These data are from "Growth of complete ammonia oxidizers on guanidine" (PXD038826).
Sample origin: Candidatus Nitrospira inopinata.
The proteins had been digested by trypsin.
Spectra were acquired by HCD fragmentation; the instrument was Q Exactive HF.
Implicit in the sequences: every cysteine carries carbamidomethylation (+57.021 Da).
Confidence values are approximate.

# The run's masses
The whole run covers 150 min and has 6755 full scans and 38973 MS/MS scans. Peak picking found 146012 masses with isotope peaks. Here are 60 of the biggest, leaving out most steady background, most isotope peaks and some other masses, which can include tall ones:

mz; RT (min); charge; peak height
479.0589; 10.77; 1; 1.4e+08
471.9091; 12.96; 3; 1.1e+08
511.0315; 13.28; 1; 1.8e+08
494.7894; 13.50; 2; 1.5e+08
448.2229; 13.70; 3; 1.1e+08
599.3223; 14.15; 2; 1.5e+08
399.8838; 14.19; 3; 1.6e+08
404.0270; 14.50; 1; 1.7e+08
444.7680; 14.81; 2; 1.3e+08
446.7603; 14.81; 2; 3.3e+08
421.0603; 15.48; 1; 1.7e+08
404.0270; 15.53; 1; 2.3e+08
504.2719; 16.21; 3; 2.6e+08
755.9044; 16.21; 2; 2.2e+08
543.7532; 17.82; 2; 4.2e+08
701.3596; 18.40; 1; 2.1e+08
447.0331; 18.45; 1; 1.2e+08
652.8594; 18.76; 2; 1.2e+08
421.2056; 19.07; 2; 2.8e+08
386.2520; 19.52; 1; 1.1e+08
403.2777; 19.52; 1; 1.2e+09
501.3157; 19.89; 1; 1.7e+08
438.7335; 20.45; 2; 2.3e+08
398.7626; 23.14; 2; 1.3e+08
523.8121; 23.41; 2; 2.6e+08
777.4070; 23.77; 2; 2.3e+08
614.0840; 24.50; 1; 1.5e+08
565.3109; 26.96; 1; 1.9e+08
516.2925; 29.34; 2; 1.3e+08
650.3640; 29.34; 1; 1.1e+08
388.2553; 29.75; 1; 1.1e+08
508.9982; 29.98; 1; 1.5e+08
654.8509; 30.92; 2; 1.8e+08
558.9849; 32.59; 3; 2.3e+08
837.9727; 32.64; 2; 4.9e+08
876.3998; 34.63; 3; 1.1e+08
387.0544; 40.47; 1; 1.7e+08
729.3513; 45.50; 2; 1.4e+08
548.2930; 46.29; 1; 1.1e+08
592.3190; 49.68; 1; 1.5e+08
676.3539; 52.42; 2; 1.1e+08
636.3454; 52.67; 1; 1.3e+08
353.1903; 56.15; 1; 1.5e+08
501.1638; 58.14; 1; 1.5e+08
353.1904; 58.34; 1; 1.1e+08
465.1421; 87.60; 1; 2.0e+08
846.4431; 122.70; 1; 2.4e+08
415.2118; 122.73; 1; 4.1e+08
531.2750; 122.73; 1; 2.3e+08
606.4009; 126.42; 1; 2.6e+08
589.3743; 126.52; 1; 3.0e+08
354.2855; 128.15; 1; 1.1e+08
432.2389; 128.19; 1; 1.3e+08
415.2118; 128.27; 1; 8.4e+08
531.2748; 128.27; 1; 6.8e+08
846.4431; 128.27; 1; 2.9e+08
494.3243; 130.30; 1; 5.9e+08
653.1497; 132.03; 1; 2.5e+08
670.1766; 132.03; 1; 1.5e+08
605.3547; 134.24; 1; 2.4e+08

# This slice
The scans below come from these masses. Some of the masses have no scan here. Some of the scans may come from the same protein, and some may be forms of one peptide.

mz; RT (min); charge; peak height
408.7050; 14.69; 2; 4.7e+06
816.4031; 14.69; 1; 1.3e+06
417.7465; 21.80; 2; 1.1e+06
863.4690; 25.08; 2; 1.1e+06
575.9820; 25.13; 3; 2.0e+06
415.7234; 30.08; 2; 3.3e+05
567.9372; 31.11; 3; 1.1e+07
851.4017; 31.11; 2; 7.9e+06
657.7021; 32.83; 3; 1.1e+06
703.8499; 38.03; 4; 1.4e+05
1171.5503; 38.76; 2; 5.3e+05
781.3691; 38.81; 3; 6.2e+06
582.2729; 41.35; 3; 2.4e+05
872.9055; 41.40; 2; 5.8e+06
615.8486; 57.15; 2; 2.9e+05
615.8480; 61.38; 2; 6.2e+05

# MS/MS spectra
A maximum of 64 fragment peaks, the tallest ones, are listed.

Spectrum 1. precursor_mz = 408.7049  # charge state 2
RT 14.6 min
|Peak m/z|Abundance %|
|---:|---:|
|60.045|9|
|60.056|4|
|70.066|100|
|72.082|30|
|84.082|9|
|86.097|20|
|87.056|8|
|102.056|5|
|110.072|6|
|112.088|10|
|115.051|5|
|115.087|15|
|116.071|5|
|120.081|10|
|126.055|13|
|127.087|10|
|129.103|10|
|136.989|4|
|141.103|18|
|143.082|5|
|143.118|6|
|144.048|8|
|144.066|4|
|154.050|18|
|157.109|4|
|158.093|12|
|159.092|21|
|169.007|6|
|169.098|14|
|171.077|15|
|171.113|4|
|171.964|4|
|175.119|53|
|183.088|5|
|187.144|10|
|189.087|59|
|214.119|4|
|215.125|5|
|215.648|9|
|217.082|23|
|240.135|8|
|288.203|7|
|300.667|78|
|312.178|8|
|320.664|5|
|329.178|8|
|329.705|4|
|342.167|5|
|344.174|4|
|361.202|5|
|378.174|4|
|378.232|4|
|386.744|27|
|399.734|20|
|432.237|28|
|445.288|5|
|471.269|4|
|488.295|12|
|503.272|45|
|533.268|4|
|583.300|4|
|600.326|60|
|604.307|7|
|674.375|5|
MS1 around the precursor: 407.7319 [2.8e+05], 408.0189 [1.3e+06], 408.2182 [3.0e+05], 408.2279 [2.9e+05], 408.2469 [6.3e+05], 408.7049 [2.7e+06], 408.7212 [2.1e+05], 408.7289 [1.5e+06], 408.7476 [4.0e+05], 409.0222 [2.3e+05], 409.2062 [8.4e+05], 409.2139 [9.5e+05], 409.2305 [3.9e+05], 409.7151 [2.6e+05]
Plausible peptides:
- SEPAAWR - 0.85
- none of these - 0.15
Marked peaks: y1 (175.12) | y2 (361.20) | y3 (432.24) | y4 (503.27) | y5 (600.33) | y5 2+ (300.67) | b2 (217.08) | y1-H2O (157.11) | y1-NH3 (158.09) | y2-NH3 (344.17) | y5-NH3 (583.30) | a1 (60.05) | a2 (189.09) | AA-CO internal (115.09) | PA-CO internal (141.10) | AA internal (143.08) | PA internal (169.10) | PAA internal (240.14) | imm P (70.07) | imm E (102.06) | imm R-NH3 (112.09) | imm W (159.09)

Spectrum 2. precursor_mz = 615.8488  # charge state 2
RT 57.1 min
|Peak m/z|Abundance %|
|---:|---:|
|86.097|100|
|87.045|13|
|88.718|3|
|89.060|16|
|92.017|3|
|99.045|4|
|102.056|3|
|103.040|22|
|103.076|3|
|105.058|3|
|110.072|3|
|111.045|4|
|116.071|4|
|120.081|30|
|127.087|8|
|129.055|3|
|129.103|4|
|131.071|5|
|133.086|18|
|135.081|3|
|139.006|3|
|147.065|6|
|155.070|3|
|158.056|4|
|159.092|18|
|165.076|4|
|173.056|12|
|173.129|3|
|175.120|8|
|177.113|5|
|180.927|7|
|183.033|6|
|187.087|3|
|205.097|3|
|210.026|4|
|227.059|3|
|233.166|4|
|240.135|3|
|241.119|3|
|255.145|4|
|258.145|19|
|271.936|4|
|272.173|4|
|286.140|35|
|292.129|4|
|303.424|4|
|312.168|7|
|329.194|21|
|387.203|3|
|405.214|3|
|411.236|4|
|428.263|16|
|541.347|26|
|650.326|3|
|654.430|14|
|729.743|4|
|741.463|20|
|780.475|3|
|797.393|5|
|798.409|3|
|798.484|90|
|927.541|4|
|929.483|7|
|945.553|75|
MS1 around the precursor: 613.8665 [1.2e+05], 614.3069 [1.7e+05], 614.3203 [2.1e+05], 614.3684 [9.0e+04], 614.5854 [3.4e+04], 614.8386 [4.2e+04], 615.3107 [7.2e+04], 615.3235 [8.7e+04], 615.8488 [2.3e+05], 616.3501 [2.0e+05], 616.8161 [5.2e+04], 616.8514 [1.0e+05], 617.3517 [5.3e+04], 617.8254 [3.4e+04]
Plausible peptides:
- N[Deamidated]GLFGSIIVGPR - 0.98
Marked peaks: y1 (175.12) | y2 (272.17) | y3 (329.19) | y4 (428.26) | y5 (541.35) | y6 (654.43) | y7 (741.46) | y8 (798.48) | y9 (945.55) | b2 (173.06) | b3 (286.14) | y2-NH3 (255.15) | y3-NH3 (312.17) | y4-NH3 (411.24) | y8-H2O (780.48) | y9-H2O (927.54) | a3 (258.15) | FG internal (205.10) | FGS internal (292.13) | LFGS internal (405.21) | imm L/I (86.10) | imm F (120.08)

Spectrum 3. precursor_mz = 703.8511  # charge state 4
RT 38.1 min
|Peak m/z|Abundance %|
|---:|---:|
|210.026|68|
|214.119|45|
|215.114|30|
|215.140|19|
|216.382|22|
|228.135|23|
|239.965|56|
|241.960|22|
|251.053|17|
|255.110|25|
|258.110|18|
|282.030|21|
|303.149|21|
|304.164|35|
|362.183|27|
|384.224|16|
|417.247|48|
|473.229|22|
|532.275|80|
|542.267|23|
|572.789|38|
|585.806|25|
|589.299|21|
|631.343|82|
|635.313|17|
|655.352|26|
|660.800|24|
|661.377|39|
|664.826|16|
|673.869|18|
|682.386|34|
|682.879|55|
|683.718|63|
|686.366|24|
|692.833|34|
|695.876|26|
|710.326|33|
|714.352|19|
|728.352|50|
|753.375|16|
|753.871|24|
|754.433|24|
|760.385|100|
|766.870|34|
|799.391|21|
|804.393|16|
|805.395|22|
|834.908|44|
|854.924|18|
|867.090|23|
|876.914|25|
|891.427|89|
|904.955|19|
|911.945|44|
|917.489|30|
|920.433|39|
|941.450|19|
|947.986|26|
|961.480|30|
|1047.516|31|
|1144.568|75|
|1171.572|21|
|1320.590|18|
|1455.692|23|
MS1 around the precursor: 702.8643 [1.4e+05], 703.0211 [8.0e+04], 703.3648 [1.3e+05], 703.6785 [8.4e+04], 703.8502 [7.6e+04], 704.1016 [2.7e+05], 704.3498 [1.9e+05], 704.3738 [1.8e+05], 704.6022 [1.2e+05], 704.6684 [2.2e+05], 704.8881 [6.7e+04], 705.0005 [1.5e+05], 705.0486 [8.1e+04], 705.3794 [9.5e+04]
Plausible peptides:
- NVSAVDQQIRYHEGAPGVMEVDLER - 0.99
Marked peaks: y2 (304.16) | y3 (417.25) | y4 (532.28) | y5 (631.34) | y6 (760.39) | y7 (891.43) | y9 (1047.52) | y10 (1144.57) | y10 2+ (572.79) | y20 2+ (1171.57) | y23 3+ (867.09) | b2 (214.12) | b7 (714.35) | b14 2+ (799.39) | b15 2+ (834.91) | b16 3+ (589.30) | b17 2+ (911.95) | b18 2+ (961.48) | y13-NH3 2+ (692.83) | EGA internal (258.11)

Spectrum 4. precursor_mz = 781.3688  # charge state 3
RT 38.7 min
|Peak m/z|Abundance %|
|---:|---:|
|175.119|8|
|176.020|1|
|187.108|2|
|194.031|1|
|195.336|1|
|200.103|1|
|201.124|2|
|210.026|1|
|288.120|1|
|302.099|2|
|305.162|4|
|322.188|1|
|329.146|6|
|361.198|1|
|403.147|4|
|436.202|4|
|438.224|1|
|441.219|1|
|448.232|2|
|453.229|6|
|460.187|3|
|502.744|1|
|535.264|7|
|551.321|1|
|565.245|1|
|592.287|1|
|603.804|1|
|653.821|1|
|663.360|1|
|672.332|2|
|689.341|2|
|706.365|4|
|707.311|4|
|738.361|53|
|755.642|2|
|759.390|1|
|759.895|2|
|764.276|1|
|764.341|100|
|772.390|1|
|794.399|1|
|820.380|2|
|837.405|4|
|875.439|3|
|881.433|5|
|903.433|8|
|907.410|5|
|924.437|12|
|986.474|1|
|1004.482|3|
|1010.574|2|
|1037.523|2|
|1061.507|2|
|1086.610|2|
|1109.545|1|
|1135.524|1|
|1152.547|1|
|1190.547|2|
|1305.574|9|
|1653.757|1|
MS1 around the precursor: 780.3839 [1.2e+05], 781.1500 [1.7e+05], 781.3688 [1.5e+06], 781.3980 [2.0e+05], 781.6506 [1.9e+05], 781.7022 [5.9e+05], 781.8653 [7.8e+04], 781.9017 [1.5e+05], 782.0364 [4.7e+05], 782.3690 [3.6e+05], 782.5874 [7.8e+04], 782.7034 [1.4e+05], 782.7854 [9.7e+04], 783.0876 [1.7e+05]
Plausible peptides:
- GSQYRDPVTGEDISMK[Carbamyl]SSWR - 0.90
Marked peaks: y1 (175.12) | y2 (361.20) | y3 (448.23) | y4 (535.26) | y5 (706.37) | y6 (837.41) | y7 (924.44) | y8 (1037.52) | y9 (1152.55) | b5 (592.29) | b6 (707.31) | b8 (903.43) | b9 (1004.48) | b9 2+ (502.74) | b10 (1061.51) | b11 (1190.55) | b12 (1305.57) | y5-NH3 (689.34) | y6-NH3 (820.38) | y7-NH3 (907.41) | y9-NH3 (1135.52) | b9-H2O (986.47) | a8 (875.44) | TGE internal (288.12) | GED internal (302.10) | TGED internal (403.15)

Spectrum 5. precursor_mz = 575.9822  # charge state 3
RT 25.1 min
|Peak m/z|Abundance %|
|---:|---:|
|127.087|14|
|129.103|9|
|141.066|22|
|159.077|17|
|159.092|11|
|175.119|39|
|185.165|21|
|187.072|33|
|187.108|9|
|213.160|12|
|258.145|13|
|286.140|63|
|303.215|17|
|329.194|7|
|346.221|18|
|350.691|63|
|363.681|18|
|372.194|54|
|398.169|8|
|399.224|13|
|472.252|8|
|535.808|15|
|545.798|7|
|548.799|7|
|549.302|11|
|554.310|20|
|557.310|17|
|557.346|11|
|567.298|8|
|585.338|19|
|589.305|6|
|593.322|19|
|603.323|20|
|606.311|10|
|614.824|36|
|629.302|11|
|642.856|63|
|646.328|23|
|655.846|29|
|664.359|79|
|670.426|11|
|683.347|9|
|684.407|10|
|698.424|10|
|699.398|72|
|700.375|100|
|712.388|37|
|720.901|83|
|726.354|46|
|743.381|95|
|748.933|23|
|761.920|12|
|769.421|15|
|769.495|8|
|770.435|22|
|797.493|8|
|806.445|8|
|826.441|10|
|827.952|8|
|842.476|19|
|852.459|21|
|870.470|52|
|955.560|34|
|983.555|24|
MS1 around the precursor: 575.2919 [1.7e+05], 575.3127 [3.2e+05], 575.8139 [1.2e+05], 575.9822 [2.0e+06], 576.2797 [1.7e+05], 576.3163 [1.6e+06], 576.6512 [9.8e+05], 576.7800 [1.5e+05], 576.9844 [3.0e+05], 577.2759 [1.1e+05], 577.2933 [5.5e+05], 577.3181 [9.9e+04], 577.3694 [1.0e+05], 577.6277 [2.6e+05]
Plausible peptides:
- ADVLVDRTIPGNEK[Carbamyl]R - 0.90
Marked peaks: y1 (175.12) | y2 (346.22) | y4 (589.31) | y5 (646.33) | y6 (743.38) | y6 2+ (372.19) | y9 2+ (557.31) | y10 2+ (614.82) | y11 2+ (664.36) | y12 2+ (720.90) | y13 2+ (770.44) | y14 2+ (827.95) | b2 (187.07) | b3 (286.14) | b4 (399.22) | b7 (769.42) | b8 (870.47) | b9 (983.56) | y2-NH3 (329.19) | y5-NH3 (629.30) | y6-NH3 (726.35) | y6-NH3 2+ (363.68) | y9-NH3 2+ (548.80) | y10-NH3 2+ (606.31) | y11-NH3 2+ (655.85) | y12-NH3 2+ (712.39) | y13-NH3 2+ (761.92) | b8-H2O (852.46) | a2 (159.08) | a3 (258.15) | a8 (842.48) | a9 (955.56) | VL-CO internal (185.17) | VL internal (213.16) | PGNE internal (398.17) | VDRT internal (472.25)

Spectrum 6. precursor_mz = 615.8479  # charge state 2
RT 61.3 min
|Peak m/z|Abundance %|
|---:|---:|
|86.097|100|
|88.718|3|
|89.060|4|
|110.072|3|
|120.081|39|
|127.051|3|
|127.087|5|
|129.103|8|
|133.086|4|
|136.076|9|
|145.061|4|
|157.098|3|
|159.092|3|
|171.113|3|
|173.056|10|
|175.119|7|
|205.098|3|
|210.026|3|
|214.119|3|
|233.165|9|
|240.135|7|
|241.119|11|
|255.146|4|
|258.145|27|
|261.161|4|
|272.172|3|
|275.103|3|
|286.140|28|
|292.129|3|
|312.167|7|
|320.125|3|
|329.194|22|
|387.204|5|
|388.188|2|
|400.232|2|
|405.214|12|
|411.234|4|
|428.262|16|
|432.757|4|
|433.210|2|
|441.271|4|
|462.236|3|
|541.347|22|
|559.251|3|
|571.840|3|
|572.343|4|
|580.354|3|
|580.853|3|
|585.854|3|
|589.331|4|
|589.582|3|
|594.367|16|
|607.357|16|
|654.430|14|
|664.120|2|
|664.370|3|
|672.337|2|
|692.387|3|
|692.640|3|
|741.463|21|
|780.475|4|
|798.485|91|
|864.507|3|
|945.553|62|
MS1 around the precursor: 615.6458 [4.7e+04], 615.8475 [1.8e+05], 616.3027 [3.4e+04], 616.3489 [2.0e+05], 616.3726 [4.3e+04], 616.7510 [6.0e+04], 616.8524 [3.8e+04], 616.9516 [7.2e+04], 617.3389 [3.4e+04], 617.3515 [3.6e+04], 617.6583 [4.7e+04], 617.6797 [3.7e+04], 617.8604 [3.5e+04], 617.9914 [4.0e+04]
Same precursor as scan 2, but 4 min later. Recurring here: that scan's y2, y3, y4, y5, y6, y7, y8 and y9.
Plausible peptides:
- N[Deamidated]GLFGSIIVGPR - 0.99
Marked peaks: y1 (175.12) | y2 (272.17) | y3 (329.19) | y4 (428.26) | y5 (541.35) | y6 (654.43) | y7 (741.46) | y8 (798.49) | y9 (945.55) | b2 (173.06) | b3 (286.14) | b4 (433.21) | y2-NH3 (255.15) | y3-NH3 (312.17) | y4-NH3 (411.23) | y8-H2O (780.48) | b6-H2O (559.25) | b7-H2O (672.34) | a2 (145.06) | a3 (258.15) | a4 (405.21) | VG-CO internal (129.10) | VG internal (157.10) | GL internal (171.11) | FG internal (205.10) | LF-CO internal (233.17) | LF internal (261.16) | FGS internal (292.13) | imm L/I (86.10) | imm F (120.08)

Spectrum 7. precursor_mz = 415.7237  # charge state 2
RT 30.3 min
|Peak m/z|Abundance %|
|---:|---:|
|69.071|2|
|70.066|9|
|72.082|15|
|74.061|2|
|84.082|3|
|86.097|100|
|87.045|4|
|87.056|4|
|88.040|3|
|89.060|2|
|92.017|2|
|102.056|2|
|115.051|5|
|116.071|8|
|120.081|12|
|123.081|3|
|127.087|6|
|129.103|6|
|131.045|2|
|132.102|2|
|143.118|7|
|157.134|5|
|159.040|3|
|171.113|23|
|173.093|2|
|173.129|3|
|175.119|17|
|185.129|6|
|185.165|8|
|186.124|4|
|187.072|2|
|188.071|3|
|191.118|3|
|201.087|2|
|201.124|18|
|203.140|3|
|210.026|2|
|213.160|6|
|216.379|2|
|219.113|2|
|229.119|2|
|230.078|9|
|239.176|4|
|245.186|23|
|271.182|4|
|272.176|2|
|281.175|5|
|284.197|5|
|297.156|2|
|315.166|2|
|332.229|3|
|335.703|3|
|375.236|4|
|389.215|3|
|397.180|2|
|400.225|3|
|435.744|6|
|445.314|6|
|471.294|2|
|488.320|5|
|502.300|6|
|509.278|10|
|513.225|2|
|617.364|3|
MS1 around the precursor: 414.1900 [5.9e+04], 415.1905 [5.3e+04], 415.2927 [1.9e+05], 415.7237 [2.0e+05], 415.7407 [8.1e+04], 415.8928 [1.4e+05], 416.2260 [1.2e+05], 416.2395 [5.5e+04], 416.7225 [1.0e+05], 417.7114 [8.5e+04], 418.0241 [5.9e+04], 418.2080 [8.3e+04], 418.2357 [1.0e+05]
Plausible peptides:
- [Carbamyl]-ADVIVDR - 0.25
- [Carbamyl]-ADVLVDR - 0.25
- none of these - 0.50
The I/L forms fit the peaks equally well.
Marked peaks under the best match: y1 (175.12) | y3 (389.22) | y4 (502.30) | b1 (115.05) | b2 (230.08) | a1 (87.06) | imm V (72.08) | imm L/I (86.10) | imm D (88.04)

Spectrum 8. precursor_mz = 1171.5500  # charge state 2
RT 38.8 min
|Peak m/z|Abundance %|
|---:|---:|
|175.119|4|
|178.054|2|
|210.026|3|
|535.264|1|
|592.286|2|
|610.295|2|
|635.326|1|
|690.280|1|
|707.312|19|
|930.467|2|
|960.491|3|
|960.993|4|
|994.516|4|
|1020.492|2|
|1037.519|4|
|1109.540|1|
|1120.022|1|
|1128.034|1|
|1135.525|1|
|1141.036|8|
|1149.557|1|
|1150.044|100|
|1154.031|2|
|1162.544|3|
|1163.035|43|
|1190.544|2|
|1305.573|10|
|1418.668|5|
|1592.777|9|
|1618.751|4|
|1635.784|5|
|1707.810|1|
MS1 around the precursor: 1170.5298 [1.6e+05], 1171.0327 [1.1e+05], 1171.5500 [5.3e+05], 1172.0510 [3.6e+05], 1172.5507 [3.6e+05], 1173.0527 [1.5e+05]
Plausible peptides:
- GSQYRDPVTGEDISMK[Carbamyl]SSWR - 0.35
- none of these - 0.65
Marked peaks: y1 (175.12) | y4 (535.26) | y8 (1037.52) | y14 (1635.78) | b5 (592.29) | b6 (707.31) | b11 (1190.54) | b12 (1305.57) | b13 (1418.67) | y8-NH3 (1020.49) | y9-NH3 (1135.53) | y14-NH3 (1618.75) | b6-NH3 (690.28) | precursor-H2O 2+ (1162.54) | precursor-NH3 2+ (1163.04)

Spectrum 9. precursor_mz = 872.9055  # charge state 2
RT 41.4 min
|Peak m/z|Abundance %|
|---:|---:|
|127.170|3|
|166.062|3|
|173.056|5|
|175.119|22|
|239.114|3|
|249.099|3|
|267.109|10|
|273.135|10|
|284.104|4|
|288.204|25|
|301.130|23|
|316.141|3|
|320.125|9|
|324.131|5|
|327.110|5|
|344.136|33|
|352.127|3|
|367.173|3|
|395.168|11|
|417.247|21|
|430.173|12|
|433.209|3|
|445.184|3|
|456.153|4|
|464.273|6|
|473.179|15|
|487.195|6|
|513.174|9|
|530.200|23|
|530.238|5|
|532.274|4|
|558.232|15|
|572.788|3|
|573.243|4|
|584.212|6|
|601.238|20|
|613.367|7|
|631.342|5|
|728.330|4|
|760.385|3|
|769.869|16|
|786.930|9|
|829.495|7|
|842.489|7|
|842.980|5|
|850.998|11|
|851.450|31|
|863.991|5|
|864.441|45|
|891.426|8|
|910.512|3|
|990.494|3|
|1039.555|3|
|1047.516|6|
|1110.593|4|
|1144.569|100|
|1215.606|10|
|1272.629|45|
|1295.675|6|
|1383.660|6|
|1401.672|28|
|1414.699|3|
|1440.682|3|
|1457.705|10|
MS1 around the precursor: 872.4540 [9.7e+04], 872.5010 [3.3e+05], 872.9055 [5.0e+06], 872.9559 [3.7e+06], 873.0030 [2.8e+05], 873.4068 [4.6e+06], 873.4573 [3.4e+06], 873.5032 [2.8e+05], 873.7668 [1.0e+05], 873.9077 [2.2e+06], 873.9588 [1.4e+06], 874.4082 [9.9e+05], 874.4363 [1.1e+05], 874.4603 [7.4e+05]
Compared with scan 3, this peptide measures about 1067.58 Da lighter. The peaks in common include that scan's y3, y4, y5, y6, y7, y9, y10 and y10 2+.
Plausible peptides:
- [Carbamyl]-YHEGAPGVMEVDLER - 0.90
Marked peaks: y1 (175.12) | y3 (417.25) | y4 (532.27) | y5 (631.34) | y6 (760.39) | y7 (891.43) | y8 (990.49) | y9 (1047.52) | y10 (1144.57) | y10 2+ (572.79) | y11 (1215.61) | y12 (1272.63) | y13 (1401.67) | y14 2+ (769.87) | b2 (344.14) | b3 (473.18) | b4 (530.20) | b5 (601.24) | y13-H2O (1383.66) | a2 (316.14) | a3 (445.18) | a5 (573.24) | HE-CO internal (239.11) | HE-H2O internal (249.10) | HE internal (267.11) | HEG internal (324.13) | HEGA internal (395.17)

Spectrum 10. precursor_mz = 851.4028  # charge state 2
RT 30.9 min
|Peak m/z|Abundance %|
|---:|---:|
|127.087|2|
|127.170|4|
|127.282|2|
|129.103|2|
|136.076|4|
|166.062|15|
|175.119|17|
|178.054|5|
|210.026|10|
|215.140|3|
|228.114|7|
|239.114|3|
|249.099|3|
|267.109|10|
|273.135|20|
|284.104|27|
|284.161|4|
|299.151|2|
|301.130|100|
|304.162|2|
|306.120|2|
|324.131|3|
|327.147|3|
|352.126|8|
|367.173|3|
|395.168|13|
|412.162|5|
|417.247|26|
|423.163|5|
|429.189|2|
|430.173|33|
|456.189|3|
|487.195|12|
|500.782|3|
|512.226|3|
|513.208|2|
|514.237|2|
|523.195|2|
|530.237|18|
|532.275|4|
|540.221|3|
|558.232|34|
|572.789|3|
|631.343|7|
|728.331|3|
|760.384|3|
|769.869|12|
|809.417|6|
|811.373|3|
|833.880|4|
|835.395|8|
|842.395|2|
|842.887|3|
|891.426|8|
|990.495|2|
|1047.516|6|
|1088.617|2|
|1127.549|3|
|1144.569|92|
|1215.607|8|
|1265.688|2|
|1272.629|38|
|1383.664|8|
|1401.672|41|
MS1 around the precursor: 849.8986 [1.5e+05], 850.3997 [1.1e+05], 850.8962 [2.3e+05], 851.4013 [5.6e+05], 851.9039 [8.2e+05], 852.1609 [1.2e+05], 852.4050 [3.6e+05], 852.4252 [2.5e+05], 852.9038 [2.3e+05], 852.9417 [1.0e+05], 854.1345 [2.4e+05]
Relative to scan 9, this peptide measures about 43.01 Da lighter. Shared peaks include that scan's y8, y9, y10, y10 2+, y11, y12, y13 and y14 2+. Shifted by that mass: that scan's b2 to 301.13, b3 to 430.17, b4 to 487.20, b5 to 558.23.
Plausible peptides:
- YHEGAPGVMEVDLER - 0.99
Marked peaks: y1 (175.12) | y2 (304.16) | y3 (417.25) | y4 (532.28) | y5 (631.34) | y6 (760.38) | y7 (891.43) | y8 (990.50) | y9 (1047.52) | y10 (1144.57) | y10 2+ (572.79) | y11 (1215.61) | y12 (1272.63) | y13 (1401.67) | y14 2+ (769.87) | b2 (301.13) | b3 (430.17) | b4 (487.20) | b5 (558.23) | b8 (811.37) | y10-NH3 (1127.55) | y13-H2O (1383.66) | b3-H2O (412.16) | b5-H2O (540.22) | a2 (273.14) | a5 (530.24) | precursor-H2O 2+ (842.40) | precursor-NH3 2+ (842.89) | HE-CO internal (239.11) | HE-H2O internal (249.10) | HE internal (267.11) | HEG-H2O internal (306.12) | HEG internal (324.13) | HEGA internal (395.17) | PGVME internal (514.24) | imm Y (136.08)

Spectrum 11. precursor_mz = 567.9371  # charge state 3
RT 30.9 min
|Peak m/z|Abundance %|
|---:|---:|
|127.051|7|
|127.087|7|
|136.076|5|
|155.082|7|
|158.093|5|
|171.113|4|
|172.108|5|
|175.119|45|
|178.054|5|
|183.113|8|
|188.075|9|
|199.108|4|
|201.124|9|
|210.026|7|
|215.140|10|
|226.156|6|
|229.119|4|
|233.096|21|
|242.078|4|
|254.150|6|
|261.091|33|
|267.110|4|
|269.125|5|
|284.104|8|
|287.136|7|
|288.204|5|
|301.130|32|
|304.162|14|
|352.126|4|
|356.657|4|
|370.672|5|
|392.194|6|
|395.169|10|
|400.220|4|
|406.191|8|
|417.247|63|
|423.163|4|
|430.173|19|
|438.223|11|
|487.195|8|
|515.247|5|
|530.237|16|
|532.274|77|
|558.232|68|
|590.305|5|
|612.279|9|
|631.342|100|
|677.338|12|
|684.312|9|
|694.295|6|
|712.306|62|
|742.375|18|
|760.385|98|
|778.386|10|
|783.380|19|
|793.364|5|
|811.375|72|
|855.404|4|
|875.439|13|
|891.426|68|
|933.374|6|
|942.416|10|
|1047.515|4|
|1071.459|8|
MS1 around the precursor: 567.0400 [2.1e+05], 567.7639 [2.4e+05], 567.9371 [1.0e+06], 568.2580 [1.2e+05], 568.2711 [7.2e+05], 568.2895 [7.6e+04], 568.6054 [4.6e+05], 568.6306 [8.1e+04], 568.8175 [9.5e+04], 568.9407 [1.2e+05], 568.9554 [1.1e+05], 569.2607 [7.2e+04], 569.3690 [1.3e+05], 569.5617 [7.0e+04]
The same neutral mass as scan 10, in a different charge state and at about the same time. The peaks in common include that scan's y1, y2, y3, y4, y5, y6, y7 and y9.
Plausible peptides:
- YHEGAPGVMEVDLER - 0.99
Marked peaks: y1 (175.12) | y2 (304.16) | y3 (417.25) | y4 (532.27) | y5 (631.34) | y6 (760.39) | y7 (891.43) | y9 (1047.52) | b2 (301.13) | b3 (430.17) | b4 (487.20) | b5 (558.23) | b7 (712.31) | b7 2+ (356.66) | b8 (811.38) | b8 2+ (406.19) | b9 (942.42) | b10 (1071.46) | y1-NH3 (158.09) | y2-NH3 (287.14) | y3-NH3 (400.22) | y4-NH3 (515.25) | y6-H2O (742.38) | b7-H2O (694.30) | b8-H2O (793.36) | a5 (530.24) | a7 (684.31) | a8 (783.38) | PG-CO internal (127.09) | PG internal (155.08) | EV-CO internal (201.12) | EV internal (229.12) | ME-CO internal (233.10) | PGV internal (254.15) | ME internal (261.09) | HE internal (267.11) | HEGA internal (395.17) | imm Y (136.08)

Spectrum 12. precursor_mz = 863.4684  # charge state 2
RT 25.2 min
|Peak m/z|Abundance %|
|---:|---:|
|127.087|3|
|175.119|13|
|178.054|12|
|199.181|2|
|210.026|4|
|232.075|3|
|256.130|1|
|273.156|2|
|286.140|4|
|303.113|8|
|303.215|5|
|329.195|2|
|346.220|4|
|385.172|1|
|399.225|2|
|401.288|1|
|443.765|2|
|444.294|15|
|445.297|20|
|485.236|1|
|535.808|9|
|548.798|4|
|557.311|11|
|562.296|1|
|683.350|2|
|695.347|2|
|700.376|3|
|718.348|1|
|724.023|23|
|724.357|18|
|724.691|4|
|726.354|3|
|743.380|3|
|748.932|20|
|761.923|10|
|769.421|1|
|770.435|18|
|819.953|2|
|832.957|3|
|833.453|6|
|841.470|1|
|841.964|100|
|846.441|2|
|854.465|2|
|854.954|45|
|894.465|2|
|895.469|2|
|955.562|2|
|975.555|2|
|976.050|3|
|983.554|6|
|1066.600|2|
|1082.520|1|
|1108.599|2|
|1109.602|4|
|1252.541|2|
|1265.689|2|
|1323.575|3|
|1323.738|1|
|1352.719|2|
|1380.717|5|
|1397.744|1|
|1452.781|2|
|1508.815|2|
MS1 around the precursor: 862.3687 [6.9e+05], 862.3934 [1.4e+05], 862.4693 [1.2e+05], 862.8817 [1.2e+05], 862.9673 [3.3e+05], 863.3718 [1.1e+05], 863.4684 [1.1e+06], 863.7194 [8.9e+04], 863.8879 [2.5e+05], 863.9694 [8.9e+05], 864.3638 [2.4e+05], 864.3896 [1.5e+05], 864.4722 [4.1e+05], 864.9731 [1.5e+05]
The same neutral mass as scan 5, in a different charge state and at about the same time. Recurring here: scan 5's b4, b7, b9, y1, y2, y6, y9 2+ and y13 2+.
Plausible peptides:
- ADVLVDRTIPGNEK[Carbamyl]R - 0.90
Marked peaks: y1 (175.12) | y2 (346.22) | y6 (743.38) | y9 2+ (557.31) | y13 2+ (770.44) | b3 (286.14) | b4 (399.23) | b7 (769.42) | b9 (983.55) | b13 (1380.72) | y2-NH3 (329.20) | y6-NH3 (726.35) | y9-NH3 2+ (548.80) | y13-NH3 2+ (761.92) | a9 (955.56) | a13 (1352.72) | precursor-H2O 2+ (854.47) | precursor-NH3 2+ (854.95)

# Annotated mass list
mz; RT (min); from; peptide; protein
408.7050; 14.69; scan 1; SEPAAWR; Plastocyanin-like domain-containing protein (A0A0S4KVS0)
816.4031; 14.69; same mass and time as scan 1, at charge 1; SEPAAWR; Plastocyanin-like domain-containing protein (A0A0S4KVS0)
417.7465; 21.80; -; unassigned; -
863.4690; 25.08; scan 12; ADVLVDRTIPGNEK[Carbamyl]R; Plastocyanin-like domain-containing protein (A0A0S4KVS0)
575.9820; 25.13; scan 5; ADVLVDRTIPGNEK[Carbamyl]R; Plastocyanin-like domain-containing protein (A0A0S4KVS0)
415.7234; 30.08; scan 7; [Carbamyl]-ADVIVDR (only a guess); Plastocyanin-like domain-containing protein (A0A0S4KVS0), if the peptide is right
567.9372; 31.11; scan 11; YHEGAPGVMEVDLER; Plastocyanin-like domain-containing protein (A0A0S4KVS0)
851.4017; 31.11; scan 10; YHEGAPGVMEVDLER; Plastocyanin-like domain-containing protein (A0A0S4KVS0)
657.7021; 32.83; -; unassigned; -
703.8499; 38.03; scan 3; NVSAVDQQIRYHEGAPGVMEVDLER; Plastocyanin-like domain-containing protein (A0A0S4KVS0)
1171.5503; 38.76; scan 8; GSQYRDPVTGEDISMK[Carbamyl]SSWR (only a guess); Plastocyanin-like domain-containing protein (A0A0S4KVS0), if the peptide is right
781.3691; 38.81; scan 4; GSQYRDPVTGEDISMK[Carbamyl]SSWR; Plastocyanin-like domain-containing protein (A0A0S4KVS0)
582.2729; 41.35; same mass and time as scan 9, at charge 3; [Carbamyl]-YHEGAPGVMEVDLER; Plastocyanin-like domain-containing protein (A0A0S4KVS0)
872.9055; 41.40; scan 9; [Carbamyl]-YHEGAPGVMEVDLER; Plastocyanin-like domain-containing protein (A0A0S4KVS0)
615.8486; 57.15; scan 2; N[Deamidated]GLFGSIIVGPR; Plastocyanin-like domain-containing protein (A0A0S4KVS0)
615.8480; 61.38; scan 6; N[Deamidated]GLFGSIIVGPR; Plastocyanin-like domain-containing protein (A0A0S4KVS0)

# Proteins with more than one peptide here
- Scans 1, 2, 3, 4, 5, 6, 9, 10, 11 and 12: 6 peptides of Plastocyanin-like domain-containing protein (NITINOP_0723, A0A0S4KVS0, Candidatus Nitrospira). These scans cover residues 1192-1216, 1333-1379 and 1417-1423 of its 1577 residues. Scans 7 and 8 may belong here too.